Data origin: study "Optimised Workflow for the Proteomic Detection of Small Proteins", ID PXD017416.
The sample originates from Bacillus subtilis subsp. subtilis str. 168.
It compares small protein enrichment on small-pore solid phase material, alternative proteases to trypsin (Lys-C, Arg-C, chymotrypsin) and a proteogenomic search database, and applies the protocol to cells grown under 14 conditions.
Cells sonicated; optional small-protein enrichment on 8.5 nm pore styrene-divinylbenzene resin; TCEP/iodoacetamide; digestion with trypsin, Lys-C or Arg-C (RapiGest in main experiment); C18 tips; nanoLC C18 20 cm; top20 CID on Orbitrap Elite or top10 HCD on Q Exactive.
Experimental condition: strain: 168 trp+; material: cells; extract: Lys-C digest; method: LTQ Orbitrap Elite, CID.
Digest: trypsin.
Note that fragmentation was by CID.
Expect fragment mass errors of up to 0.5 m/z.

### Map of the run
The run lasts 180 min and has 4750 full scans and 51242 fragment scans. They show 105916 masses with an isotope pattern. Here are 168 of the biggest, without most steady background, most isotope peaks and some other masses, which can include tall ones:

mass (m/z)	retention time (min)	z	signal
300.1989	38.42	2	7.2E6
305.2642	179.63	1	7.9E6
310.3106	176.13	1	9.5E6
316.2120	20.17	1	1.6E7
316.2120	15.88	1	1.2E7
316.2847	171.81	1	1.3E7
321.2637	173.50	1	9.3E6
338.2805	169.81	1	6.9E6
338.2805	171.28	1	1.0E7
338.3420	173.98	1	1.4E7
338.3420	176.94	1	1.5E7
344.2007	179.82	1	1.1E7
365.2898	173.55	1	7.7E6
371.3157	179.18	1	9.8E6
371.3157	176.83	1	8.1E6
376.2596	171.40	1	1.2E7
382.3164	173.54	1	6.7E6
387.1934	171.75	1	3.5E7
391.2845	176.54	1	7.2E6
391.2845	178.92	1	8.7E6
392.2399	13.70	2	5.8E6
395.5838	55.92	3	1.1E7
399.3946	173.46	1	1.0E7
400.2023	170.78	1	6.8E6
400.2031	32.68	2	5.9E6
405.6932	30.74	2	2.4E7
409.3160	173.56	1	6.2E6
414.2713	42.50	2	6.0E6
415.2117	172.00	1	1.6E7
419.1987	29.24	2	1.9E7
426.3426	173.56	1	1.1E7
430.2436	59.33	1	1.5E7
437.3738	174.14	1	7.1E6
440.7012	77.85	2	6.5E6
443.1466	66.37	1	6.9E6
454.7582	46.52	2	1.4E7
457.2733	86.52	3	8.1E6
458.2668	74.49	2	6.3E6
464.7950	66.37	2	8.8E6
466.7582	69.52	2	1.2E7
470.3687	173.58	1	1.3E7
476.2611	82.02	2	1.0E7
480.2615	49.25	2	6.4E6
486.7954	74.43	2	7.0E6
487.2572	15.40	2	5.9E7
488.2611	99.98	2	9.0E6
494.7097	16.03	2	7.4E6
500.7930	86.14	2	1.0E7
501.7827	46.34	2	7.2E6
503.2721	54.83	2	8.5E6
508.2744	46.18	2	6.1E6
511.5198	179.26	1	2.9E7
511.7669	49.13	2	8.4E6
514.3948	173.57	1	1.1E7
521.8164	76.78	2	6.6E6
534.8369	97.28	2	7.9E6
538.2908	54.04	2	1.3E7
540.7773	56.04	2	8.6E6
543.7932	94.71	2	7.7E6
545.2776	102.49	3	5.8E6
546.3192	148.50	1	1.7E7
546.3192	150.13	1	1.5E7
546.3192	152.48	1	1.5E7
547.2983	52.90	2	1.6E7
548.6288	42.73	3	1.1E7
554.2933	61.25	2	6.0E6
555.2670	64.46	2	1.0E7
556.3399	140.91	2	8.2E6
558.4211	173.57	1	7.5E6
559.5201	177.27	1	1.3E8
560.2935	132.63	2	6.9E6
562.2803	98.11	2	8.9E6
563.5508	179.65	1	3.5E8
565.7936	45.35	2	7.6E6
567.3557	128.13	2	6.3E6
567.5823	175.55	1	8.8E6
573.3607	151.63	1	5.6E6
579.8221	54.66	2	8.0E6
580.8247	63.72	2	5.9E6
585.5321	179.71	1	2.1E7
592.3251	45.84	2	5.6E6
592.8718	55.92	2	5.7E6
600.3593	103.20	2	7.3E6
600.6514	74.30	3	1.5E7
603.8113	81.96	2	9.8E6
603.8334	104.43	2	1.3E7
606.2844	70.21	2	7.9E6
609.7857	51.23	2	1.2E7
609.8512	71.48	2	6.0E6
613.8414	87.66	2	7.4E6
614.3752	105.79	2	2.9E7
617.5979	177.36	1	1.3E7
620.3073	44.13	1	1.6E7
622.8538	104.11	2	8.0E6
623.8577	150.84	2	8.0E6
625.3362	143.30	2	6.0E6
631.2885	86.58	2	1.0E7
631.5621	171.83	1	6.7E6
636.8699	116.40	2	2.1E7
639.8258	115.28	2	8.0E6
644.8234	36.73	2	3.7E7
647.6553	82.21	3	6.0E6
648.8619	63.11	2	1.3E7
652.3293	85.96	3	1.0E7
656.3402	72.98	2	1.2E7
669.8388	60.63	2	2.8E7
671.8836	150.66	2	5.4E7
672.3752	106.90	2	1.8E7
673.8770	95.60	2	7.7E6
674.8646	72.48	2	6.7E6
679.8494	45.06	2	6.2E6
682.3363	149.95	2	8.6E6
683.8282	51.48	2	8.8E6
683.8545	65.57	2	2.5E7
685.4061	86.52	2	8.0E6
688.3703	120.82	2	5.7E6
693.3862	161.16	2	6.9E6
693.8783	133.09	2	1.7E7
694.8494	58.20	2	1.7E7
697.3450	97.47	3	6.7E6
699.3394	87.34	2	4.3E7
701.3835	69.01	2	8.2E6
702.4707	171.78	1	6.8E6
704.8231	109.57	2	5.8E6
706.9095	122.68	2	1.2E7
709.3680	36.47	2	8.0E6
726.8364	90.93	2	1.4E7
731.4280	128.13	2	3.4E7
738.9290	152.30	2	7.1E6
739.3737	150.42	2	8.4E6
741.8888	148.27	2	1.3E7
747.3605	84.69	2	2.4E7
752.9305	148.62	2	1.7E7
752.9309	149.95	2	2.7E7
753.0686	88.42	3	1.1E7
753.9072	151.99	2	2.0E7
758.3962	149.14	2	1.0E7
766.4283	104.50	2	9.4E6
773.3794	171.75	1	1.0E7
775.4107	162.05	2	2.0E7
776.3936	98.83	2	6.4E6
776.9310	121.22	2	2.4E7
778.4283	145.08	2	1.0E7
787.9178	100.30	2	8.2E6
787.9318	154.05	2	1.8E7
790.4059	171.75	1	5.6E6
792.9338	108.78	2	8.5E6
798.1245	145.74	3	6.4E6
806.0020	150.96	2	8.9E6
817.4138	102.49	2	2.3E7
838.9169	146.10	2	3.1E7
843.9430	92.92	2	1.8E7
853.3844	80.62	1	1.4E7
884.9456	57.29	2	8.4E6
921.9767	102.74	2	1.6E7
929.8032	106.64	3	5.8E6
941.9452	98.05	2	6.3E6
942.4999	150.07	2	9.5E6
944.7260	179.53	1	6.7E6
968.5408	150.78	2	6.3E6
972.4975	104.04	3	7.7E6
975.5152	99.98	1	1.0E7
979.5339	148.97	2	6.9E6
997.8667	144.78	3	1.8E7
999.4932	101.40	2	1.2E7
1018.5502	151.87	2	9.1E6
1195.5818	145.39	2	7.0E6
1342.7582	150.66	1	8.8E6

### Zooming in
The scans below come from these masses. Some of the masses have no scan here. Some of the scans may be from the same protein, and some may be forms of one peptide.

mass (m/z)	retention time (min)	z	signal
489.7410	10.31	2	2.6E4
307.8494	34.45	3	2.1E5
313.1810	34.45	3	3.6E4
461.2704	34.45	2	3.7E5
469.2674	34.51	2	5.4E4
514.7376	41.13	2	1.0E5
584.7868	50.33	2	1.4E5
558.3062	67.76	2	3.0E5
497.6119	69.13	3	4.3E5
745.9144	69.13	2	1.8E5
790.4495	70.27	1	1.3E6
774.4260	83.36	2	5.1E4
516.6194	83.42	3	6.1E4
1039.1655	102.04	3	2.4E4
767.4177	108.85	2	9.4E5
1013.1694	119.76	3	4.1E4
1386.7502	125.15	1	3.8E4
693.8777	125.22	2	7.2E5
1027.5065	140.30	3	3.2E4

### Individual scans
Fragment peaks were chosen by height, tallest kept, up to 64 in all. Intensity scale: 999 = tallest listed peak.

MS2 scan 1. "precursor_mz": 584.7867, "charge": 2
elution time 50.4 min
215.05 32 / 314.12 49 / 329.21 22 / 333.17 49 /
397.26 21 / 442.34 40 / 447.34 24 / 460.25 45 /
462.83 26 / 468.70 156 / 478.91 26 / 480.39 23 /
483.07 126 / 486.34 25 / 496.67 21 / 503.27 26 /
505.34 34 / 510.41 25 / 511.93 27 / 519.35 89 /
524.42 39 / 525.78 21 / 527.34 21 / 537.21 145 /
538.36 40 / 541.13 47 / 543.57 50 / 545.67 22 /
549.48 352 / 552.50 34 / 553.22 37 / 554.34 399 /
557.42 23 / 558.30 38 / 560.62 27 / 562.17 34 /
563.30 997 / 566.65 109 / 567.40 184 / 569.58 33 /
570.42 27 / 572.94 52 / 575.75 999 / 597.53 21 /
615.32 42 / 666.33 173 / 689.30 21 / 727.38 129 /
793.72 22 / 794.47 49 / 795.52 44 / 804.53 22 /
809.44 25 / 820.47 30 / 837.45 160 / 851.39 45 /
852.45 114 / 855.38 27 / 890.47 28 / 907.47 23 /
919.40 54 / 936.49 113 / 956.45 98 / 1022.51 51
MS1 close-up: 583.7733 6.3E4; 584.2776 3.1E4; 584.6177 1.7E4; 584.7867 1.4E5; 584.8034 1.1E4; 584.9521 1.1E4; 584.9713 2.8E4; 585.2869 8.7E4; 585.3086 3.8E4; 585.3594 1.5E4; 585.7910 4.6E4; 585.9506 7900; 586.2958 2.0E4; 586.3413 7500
Best candidate: MTVK[Carbamyl]EGFADK
Est. probability: 90%
Other candidates: none in contention
From: Heme-degrading monooxygenase HmoA (hmoA, O31534)
Fragment matches: y3 at 333.17; y4 at 480.39; y5 at 537.21; y6 at 666.33; y7 at 837.45; y8 at 936.49; y8^2 at 468.70; b4 at 503.27; b6 at 689.30; b8 at 907.47; b9 at 1022.51; y7-NH3 at 820.47; b2-H2O at 215.05; b3-H2O at 314.12; b4-NH3 at 486.34; b5-NH3 at 615.32; b8-NH3 at 890.47; y9^2 or y5-H2O at 519.35; precursor-H2O^2 at 575.75; y5 13C at 538.36

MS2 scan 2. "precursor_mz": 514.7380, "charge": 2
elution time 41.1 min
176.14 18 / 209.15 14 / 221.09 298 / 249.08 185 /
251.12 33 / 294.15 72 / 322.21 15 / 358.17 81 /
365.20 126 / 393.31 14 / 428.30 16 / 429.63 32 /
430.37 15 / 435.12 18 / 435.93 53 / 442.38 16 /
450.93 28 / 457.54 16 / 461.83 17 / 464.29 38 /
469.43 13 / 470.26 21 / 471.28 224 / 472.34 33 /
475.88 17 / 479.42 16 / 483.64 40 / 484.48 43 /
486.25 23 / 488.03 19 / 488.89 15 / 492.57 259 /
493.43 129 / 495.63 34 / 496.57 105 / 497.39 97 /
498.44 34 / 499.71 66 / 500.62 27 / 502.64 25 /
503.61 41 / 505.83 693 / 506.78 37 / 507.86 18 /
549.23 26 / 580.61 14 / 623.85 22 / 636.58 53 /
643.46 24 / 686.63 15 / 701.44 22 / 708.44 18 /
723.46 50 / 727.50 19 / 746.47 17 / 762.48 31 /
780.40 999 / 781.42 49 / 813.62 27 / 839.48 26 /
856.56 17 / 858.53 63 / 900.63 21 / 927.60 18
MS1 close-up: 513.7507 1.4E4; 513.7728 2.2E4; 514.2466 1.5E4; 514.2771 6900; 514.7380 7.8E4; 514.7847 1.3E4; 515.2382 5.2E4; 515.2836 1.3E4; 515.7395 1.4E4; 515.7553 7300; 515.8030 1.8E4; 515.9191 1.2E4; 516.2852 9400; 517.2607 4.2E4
Best candidate: TFGSSWSEK
Est. probability: 98%
Other candidates: none in contention
From: Lichenan permease IIC component (licC, P46317)
Fragment matches: y4 at 549.23; y6 at 723.46; y7 at 780.40; y8^2 at 464.29; b2 at 249.08; y7-H2O at 762.48; a2 at 221.09; a4 at 365.20; precursor-H2O^2 at 505.83; y7 13C at 781.42

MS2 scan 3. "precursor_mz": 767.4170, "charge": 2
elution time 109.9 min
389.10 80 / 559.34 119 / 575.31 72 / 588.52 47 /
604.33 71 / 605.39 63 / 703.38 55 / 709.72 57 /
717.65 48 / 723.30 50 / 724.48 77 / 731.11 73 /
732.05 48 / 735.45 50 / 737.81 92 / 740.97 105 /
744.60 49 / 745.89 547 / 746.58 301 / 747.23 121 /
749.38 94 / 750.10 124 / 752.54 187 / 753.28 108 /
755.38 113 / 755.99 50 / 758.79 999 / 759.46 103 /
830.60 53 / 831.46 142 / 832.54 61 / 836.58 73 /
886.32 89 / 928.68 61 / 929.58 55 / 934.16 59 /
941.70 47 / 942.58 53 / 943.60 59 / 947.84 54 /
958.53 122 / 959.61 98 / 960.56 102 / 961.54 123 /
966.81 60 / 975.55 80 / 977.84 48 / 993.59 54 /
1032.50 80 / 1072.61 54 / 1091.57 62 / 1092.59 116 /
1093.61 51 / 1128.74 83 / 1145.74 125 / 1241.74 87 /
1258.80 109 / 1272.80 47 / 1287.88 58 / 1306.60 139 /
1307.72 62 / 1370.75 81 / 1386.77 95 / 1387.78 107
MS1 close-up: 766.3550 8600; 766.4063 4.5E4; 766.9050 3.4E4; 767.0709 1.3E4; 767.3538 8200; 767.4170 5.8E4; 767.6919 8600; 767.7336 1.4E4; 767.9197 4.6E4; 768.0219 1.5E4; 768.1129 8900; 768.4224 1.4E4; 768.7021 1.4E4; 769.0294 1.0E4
Best candidate: [Carbamyl]-VIERFSAEGIIEK
Est. probability: 70%
Other candidates: none in contention
From: Heme-degrading monooxygenase HmoA (hmoA, O31534), if the peptide is right
Fragment matches: y3 at 389.10; y5 at 559.34; y7 at 759.46; y9 at 993.59; b9 at 1032.50; b10 at 1145.74; b11 at 1258.80; b12 at 1387.78; b8-NH3 at 958.53; b10-NH3 at 1128.74; b11-NH3 at 1241.74; b12-NH3 at 1370.75; precursor-H2O^2 at 758.79

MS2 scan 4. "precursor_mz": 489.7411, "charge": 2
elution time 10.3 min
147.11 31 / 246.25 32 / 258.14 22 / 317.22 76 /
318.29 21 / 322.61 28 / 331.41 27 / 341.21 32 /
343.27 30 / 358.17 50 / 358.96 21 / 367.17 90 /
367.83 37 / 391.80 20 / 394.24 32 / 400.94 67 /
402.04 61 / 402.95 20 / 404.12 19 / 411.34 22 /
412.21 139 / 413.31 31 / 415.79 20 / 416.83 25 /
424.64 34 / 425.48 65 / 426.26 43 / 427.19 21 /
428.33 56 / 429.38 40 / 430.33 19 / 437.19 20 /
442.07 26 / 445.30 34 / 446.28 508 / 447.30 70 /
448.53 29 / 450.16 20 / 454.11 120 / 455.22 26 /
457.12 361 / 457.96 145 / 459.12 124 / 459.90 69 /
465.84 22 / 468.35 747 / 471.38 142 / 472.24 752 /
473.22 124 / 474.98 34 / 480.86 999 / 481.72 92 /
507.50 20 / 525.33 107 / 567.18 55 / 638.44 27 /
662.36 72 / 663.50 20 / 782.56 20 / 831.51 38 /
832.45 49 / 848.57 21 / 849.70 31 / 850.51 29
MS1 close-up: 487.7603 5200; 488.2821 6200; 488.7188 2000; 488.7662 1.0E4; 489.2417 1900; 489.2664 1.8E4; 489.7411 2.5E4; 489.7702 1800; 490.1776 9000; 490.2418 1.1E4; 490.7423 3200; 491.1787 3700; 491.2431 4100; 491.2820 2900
Best candidate: [Carbamyl]-SDAHIAGHK
Est. probability: 80%
Other candidates: none in contention
From: Heme-degrading monooxygenase HmoA (hmoA, O31534), if the peptide is right
Fragment matches: y1 at 147.11; y3 at 341.21; y4 at 412.21; y5 at 525.33; y6 at 662.36; y7^2 at 367.17; b3 at 317.22; b4 at 454.11; b5 at 567.18; b8 at 832.45; y4-H2O at 394.24; precursor-H2O^2 at 480.86; y4 13C at 413.31; b4 13C at 455.22; y6 13C at 663.50

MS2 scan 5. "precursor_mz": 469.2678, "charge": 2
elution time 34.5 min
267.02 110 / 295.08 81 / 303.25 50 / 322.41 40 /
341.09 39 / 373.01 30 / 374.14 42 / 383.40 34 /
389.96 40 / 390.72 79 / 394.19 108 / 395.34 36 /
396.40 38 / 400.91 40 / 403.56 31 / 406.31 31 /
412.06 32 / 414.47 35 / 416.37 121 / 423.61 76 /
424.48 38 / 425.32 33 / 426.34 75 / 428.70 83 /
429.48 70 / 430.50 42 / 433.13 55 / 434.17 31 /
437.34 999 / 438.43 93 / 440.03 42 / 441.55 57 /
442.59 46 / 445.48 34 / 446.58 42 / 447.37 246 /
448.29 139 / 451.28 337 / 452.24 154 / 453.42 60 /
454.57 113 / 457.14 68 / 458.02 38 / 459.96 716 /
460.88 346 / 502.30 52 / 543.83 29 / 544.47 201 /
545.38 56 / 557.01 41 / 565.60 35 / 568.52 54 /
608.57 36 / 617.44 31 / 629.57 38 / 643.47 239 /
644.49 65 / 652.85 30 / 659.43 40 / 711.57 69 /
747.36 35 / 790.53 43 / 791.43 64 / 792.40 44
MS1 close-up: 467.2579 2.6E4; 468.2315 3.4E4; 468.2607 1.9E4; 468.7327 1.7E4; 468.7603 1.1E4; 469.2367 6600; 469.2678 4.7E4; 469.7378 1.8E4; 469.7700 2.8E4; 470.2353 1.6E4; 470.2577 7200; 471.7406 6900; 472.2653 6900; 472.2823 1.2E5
Best candidate: M[Oxidation]FVQLRK
Est. probability: 99%
Other candidates: none in contention
From: Heme-degrading monooxygenase HmoA (hmoA, O31534)
Fragment matches: y2 at 303.25; y3 at 416.37; y4 at 544.47; y5 at 643.47; y6 at 790.53; b2 at 295.08; b3 at 394.19; b6 at 791.43; a2 at 267.02; precursor-H2O^2 at 459.96; b3 13C at 395.34; y4 13C at 545.38; y5 13C at 644.49

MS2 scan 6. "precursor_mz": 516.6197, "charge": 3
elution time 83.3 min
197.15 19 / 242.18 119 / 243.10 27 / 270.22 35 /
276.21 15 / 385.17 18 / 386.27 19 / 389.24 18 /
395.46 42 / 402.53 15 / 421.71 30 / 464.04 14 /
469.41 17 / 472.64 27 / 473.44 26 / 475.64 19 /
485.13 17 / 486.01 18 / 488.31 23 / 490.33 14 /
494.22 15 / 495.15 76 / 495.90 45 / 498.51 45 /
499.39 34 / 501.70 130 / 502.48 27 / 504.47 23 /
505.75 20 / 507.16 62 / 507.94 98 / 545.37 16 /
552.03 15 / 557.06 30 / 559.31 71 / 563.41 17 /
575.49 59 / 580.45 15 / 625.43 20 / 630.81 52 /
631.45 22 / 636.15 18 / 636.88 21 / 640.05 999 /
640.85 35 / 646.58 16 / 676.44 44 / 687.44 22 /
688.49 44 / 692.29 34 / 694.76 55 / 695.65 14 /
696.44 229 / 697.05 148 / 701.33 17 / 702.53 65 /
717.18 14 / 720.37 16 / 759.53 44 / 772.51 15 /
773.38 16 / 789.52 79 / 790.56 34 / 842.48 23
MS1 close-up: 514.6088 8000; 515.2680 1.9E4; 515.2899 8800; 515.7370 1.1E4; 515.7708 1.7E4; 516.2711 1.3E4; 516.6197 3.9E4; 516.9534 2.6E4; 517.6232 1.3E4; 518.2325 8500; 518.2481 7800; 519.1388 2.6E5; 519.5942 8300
Best candidate: [Carbamidomethyl]-VIERFSAEGIIEK
Est. probability: 85%
Other candidates: none in contention
From: Heme-degrading monooxygenase HmoA (hmoA, O31534)
Fragment matches: y6 at 688.49; y7 at 759.53; y10^2 at 575.49; y11^2 at 640.05; y12^2 at 696.44; b2 at 270.22; b5 at 702.53; b6 at 789.52; b6^2 at 395.46; a2 at 242.18; b6 13C at 790.56

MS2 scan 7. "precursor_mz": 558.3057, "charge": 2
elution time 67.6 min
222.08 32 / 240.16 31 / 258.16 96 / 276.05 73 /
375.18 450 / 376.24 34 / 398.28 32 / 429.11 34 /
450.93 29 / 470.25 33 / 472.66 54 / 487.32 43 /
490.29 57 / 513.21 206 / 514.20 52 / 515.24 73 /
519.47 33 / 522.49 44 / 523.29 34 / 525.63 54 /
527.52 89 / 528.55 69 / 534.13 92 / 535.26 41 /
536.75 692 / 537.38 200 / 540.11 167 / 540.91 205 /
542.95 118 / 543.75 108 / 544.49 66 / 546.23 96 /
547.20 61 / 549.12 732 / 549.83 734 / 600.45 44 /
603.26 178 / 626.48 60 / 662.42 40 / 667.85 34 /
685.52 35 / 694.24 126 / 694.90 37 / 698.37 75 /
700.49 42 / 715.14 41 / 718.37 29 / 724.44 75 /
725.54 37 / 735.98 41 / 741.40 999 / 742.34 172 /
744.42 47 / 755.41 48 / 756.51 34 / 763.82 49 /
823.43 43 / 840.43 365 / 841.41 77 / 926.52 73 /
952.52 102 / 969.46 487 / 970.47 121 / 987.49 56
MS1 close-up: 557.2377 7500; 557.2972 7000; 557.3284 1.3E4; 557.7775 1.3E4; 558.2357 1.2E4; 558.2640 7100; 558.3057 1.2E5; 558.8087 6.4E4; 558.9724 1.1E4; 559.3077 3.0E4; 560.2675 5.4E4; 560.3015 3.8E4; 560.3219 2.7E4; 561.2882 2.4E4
Best candidate: [Carbamyl]-VVRDLDVEK
Est. probability: 85%
Other candidates: none in contention
From: NADH dehydrogenase-like protein YutJ (yutJ, O32117)
Fragment matches: y2 at 276.05; y3 at 375.18; y4 at 490.29; y5 at 603.26; y6 at 718.37; b3 at 398.28; b4 at 513.21; b6 at 741.40; b7 at 840.43; b8 at 969.46; y2-H2O at 258.16; b7-NH3 at 823.43; b8-NH3 at 952.52; precursor-H2O^2 at 549.12; y3 13C at 376.24; b4 13C at 514.20; b6 13C at 742.34; b7 13C at 841.41; b8 13C at 970.47

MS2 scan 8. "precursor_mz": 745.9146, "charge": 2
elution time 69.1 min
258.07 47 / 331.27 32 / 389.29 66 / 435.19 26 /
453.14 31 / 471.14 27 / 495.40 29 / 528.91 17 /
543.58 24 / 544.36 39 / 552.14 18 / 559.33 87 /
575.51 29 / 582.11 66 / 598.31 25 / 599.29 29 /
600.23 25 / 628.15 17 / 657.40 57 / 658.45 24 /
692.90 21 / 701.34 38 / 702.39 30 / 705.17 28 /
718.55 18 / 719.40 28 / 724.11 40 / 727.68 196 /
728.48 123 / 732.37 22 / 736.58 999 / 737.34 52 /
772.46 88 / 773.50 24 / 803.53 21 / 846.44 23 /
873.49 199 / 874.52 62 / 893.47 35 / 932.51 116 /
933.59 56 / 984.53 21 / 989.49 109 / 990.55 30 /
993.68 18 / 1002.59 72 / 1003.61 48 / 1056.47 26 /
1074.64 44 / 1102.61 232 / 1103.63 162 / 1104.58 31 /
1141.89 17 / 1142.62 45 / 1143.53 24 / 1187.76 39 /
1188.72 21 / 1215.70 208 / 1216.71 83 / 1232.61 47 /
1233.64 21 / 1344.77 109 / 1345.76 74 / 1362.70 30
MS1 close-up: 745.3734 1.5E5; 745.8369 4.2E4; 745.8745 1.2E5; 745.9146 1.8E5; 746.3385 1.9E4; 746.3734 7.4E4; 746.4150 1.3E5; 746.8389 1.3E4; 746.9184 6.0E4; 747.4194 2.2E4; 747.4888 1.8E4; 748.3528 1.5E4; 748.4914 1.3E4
Best candidate: VIERFSAEGIIEK
Est. probability: 99%
Other candidates: none in contention
From: Heme-degrading monooxygenase HmoA (hmoA, O31534)
Fragment matches: y3 at 389.29; y5 at 559.33; y8 at 846.44; y10^2 at 575.51; b6 at 732.37; b7 at 803.53; b8 at 932.51; b9 at 989.49; b10 at 1102.61; b11 at 1215.70; b12 at 1344.77; y2-H2O at 258.07; a10 at 1074.64; a11 at 1187.76; precursor-H2O^2 at 736.58; b8 13C at 933.59; b9 13C at 990.55; b10 13C at 1103.63; b11 13C at 1216.71; b12 13C at 1345.76

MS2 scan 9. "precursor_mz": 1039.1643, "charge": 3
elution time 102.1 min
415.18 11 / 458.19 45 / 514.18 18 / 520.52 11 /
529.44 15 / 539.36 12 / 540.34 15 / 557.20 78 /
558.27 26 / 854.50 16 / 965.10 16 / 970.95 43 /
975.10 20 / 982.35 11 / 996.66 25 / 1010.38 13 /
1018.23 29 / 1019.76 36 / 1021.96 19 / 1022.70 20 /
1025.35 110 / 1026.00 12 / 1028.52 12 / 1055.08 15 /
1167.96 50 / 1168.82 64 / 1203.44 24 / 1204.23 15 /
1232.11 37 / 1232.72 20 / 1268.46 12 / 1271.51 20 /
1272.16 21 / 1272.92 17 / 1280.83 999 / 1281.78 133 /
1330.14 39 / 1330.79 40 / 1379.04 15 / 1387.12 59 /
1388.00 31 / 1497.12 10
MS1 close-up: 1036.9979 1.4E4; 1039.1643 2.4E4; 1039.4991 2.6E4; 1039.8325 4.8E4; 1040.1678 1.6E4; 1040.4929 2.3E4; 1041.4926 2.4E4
Best candidate: [Carbamyl]-YHNVPGAPEFTYSIQTIDQSRETYQK
Est. probability: 35%
Other candidates: none in contention
From: NADH dehydrogenase-like protein YutJ (yutJ, O32117), if the peptide is right
Fragment matches: y19^2 at 1167.96; y20^2 at 1203.44; y23^2 at 1330.14; y24^2 at 1387.12; b3 at 458.19; b4 at 557.20; b23-H2O^2 at 1330.79; b4 13C at 558.27

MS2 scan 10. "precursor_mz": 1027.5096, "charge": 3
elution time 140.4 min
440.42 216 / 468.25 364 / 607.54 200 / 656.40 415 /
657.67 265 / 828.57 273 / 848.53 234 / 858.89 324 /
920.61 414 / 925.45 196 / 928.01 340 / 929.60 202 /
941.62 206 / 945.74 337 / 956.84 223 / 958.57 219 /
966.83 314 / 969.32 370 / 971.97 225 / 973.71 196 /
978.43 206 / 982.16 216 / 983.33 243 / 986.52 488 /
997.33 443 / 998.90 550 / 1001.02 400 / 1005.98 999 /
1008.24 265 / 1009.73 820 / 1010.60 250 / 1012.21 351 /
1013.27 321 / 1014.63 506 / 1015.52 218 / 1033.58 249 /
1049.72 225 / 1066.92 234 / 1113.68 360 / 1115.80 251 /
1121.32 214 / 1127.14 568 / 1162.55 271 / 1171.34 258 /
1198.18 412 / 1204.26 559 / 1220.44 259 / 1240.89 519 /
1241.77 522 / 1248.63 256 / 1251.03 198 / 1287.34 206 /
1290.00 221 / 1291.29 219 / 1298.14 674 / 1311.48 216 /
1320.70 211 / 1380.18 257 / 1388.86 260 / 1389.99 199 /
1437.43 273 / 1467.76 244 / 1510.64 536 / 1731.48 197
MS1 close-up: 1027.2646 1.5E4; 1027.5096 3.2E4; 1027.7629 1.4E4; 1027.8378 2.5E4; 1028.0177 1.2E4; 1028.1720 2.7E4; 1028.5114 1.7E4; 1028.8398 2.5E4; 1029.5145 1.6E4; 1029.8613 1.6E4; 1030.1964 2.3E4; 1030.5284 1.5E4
Best candidate: [Carbamyl]-VEEGVVYNHDDPISADAIVWTAGIQPNK
Est. probability: 30%
Other candidates: none in contention
From: NADH dehydrogenase-like protein YutJ (yutJ, O32117), if the peptide is right
Fragment matches: y8 at 828.57; y9 at 1014.63; y10 at 1113.68; y19^2 at 1005.98; b13 at 1510.64; b17^2 at 928.01; b20^2 at 1127.14; b23^2 at 1241.77; b24^2 at 1298.14; b27^2 at 1467.76; y4-H2O at 468.25; y6 or b6 at 656.40; b22-H2O^2 or y22-H2O^2 at 1204.26; y9 13C at 1015.52

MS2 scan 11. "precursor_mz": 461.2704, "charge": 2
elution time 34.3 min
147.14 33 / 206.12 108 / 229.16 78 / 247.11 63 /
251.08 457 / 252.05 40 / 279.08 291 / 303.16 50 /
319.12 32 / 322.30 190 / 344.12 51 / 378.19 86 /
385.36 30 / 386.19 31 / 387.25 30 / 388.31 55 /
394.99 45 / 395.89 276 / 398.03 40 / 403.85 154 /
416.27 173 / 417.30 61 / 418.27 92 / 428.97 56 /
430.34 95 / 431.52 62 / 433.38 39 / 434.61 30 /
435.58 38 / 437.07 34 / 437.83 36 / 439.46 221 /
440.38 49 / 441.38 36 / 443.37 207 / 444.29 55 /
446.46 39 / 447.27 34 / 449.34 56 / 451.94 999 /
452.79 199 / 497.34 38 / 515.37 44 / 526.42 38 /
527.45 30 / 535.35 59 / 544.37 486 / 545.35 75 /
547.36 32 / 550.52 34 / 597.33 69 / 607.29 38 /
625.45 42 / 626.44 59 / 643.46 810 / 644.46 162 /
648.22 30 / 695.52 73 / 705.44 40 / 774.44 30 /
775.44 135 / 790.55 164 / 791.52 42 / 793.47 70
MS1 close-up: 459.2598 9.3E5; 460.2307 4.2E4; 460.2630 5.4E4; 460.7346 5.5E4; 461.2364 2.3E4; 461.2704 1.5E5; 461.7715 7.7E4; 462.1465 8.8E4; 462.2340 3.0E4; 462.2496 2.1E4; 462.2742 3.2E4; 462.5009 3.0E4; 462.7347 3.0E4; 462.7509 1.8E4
Relative to scan 5, this peptide measures about 15.99 Da lighter. The peaks in common include that scan's y2, y3, y4, y5 and y6. Moved by the same mass: scan 5's b2 to 279.08, b3 to 378.19, b6 to 775.44.
Best candidate: MFVQLRK
Est. probability: 99%
Other candidates: none in contention
From: Heme-degrading monooxygenase HmoA (hmoA, O31534)
Fragment matches: y1 at 147.14; y2 at 303.16; y3 at 416.27; y4 at 544.37; y5 at 643.46; y5^2 at 322.30; y6 at 790.55; y6^2 at 395.89; b2 at 279.08; b3 at 378.19; b6 at 775.44; y5-H2O at 625.45; y5-NH3 at 626.44; a2 at 251.08; precursor-H2O^2 at 451.94; y3 13C at 417.30; y4 13C at 545.35; y5 13C at 644.46; y6 13C at 791.52

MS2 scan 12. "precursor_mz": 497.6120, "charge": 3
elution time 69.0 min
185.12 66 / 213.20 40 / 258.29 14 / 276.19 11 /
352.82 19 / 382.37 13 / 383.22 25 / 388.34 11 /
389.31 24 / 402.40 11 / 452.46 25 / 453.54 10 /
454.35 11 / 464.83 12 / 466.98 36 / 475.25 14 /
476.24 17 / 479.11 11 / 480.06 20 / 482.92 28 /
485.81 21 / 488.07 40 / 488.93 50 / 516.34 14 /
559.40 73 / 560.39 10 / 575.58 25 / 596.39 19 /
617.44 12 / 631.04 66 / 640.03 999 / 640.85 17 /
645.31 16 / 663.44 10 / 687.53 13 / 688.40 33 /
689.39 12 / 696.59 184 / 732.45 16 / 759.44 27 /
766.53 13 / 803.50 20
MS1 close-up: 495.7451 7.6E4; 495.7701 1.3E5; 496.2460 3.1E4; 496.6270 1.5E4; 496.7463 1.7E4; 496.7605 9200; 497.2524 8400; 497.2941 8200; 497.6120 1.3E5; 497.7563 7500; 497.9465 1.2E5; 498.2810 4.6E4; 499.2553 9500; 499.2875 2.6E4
Same neutral mass as scan 8, in a different charge state and at about the same time. Shared peaks include scan 8's y3, y5 and y10^2.
Best candidate: VIERFSAEGIIEK
Est. probability: 99%
Other candidates: none in contention
From: Heme-degrading monooxygenase HmoA (hmoA, O31534)
Fragment matches: y3 at 389.31; y5 at 559.40; y6 at 688.40; y7 at 759.44; y10^2 at 575.58; y11^2 at 640.03; y12^2 at 696.59; b2 at 213.20; b8^2 at 466.98; y11-H2O^2 at 631.04; a2 at 185.12; y5 13C at 560.39; y6 13C at 689.39

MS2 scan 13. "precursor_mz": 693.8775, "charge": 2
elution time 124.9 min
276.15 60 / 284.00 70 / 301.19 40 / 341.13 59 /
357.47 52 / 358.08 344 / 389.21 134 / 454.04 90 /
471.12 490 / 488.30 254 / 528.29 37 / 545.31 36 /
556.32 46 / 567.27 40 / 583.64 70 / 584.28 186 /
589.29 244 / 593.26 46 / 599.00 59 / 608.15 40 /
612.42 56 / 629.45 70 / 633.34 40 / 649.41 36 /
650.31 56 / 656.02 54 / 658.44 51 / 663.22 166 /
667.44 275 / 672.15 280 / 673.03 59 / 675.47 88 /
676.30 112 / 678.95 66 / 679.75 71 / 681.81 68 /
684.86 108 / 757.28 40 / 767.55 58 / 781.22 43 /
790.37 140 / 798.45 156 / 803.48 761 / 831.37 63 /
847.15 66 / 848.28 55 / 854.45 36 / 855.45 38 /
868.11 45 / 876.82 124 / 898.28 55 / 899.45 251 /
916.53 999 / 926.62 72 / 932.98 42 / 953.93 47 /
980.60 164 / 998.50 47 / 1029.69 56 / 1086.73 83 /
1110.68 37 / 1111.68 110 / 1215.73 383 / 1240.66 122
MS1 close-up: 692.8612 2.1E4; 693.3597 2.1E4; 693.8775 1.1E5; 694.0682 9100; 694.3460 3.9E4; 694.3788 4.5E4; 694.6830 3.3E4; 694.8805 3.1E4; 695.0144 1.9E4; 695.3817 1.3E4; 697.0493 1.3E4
Best candidate: [Carbamyl]-QEGLIDVTVLEK
Est. probability: 90%
Other candidates: none in contention
From: Heme-degrading monooxygenase HmoA (hmoA, O31534)
Fragment matches: y2 at 276.15; y3 at 389.21; y4 at 488.30; y5 at 589.29; y7 at 803.48; y8 at 916.53; y9 at 1029.69; y10 at 1086.73; y11 at 1215.73; b2 at 301.19; b3 at 358.08; b4 at 471.12; b5 at 584.28; b7 at 798.45; b8 at 899.45; b9 at 998.50; b10 at 1111.68; b11 at 1240.66; b2-NH3 at 284.00; b3-NH3 at 341.13; b5-NH3 at 567.27; b9-H2O at 980.60; a5 at 556.32; precursor-H2O^2 at 684.86

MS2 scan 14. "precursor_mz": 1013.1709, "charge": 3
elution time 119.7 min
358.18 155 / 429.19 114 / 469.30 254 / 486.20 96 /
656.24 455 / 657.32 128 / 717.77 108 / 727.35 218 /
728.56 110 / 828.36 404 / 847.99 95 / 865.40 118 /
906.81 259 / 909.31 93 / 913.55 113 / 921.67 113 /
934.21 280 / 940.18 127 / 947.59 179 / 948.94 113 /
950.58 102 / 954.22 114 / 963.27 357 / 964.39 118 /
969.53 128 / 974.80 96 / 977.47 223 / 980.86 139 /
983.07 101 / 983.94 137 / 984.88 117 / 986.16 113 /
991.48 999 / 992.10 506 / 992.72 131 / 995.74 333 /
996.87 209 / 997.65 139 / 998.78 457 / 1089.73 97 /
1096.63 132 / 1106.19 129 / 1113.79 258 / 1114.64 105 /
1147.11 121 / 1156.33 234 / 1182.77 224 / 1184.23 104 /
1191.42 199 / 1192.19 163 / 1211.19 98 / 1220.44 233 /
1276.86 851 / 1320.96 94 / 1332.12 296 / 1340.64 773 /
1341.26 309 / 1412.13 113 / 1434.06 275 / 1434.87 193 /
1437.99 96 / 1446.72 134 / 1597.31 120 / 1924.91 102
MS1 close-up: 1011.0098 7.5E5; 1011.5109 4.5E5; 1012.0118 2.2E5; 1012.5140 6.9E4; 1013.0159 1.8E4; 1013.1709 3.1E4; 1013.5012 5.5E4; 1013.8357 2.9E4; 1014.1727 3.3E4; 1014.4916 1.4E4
Best candidate: VEEGVVYNHDDPISADAIVWTAGIQPNK
Est. probability: 90%
Other candidates: none in contention
From: NADH dehydrogenase-like protein YutJ (yutJ, O32117)
Fragment matches: y4 at 486.20; y6 at 656.24; y7 at 727.35; y8 at 828.36; y10 at 1113.79; y18^2 at 948.94; b17^2 at 906.81; b18 at 1924.91; b18^2 at 963.27; b21^2 at 1156.33; b22^2 at 1191.42; b23^2 at 1220.44; b24^2 at 1276.86; b21-H2O^2 at 1147.11; b22-H2O^2 at 1182.77; b23-H2O^2 at 1211.19; y3 or b3 at 358.18; b20-H2O^2 or y10-NH3 at 1096.63; y25^2 or b25^2 at 1340.64; y6 13C at 657.32; y10 13C at 1114.64

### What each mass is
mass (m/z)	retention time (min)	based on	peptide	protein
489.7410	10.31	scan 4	[Carbamyl]-SDAHIAGHK (uncertain)	hmoA, if the peptide is right
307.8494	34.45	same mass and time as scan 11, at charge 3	MFVQLRK	hmoA
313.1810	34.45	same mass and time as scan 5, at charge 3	M[Oxidation]FVQLRK	hmoA
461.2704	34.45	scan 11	MFVQLRK	hmoA
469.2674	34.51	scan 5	M[Oxidation]FVQLRK	hmoA
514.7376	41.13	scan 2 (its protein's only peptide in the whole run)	TFGSSWSEK	licC (rests on one peptide)
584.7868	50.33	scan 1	MTVK[Carbamyl]EGFADK	hmoA
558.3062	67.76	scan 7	[Carbamyl]-VVRDLDVEK	yutJ
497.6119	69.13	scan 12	VIERFSAEGIIEK	hmoA
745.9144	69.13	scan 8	VIERFSAEGIIEK	hmoA
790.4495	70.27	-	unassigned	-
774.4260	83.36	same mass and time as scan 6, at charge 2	[Carbamidomethyl]-VIERFSAEGIIEK	hmoA
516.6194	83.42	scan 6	[Carbamidomethyl]-VIERFSAEGIIEK	hmoA
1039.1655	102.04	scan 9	[Carbamyl]-YHNVPGAPEFTYSIQTIDQSRETYQK (only a guess)	yutJ, if the peptide is right
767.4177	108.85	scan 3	[Carbamyl]-VIERFSAEGIIEK (uncertain)	hmoA, if the peptide is right
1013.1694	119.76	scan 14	VEEGVVYNHDDPISADAIVWTAGIQPNK	yutJ
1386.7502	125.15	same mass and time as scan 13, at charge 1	[Carbamyl]-QEGLIDVTVLEK	hmoA
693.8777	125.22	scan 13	[Carbamyl]-QEGLIDVTVLEK	hmoA
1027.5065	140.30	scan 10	[Carbamyl]-VEEGVVYNHDDPISADAIVWTAGIQPNK (only a guess)	yutJ, if the peptide is right

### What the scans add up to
- Scans 1, 5, 6, 8, 11, 12 and 13: 4 peptides of Heme-degrading monooxygenase HmoA (hmoA, O31534). These scans cover residues 1-42 of its 108 residues. Scans 3 and 4 may belong here too.
- Scans 7 and 14: 2 peptides of NADH dehydrogenase-like protein YutJ (yutJ, O32117). These scans cover residues 210-246 of its 355 residues. Scans 9 and 10 may belong here too.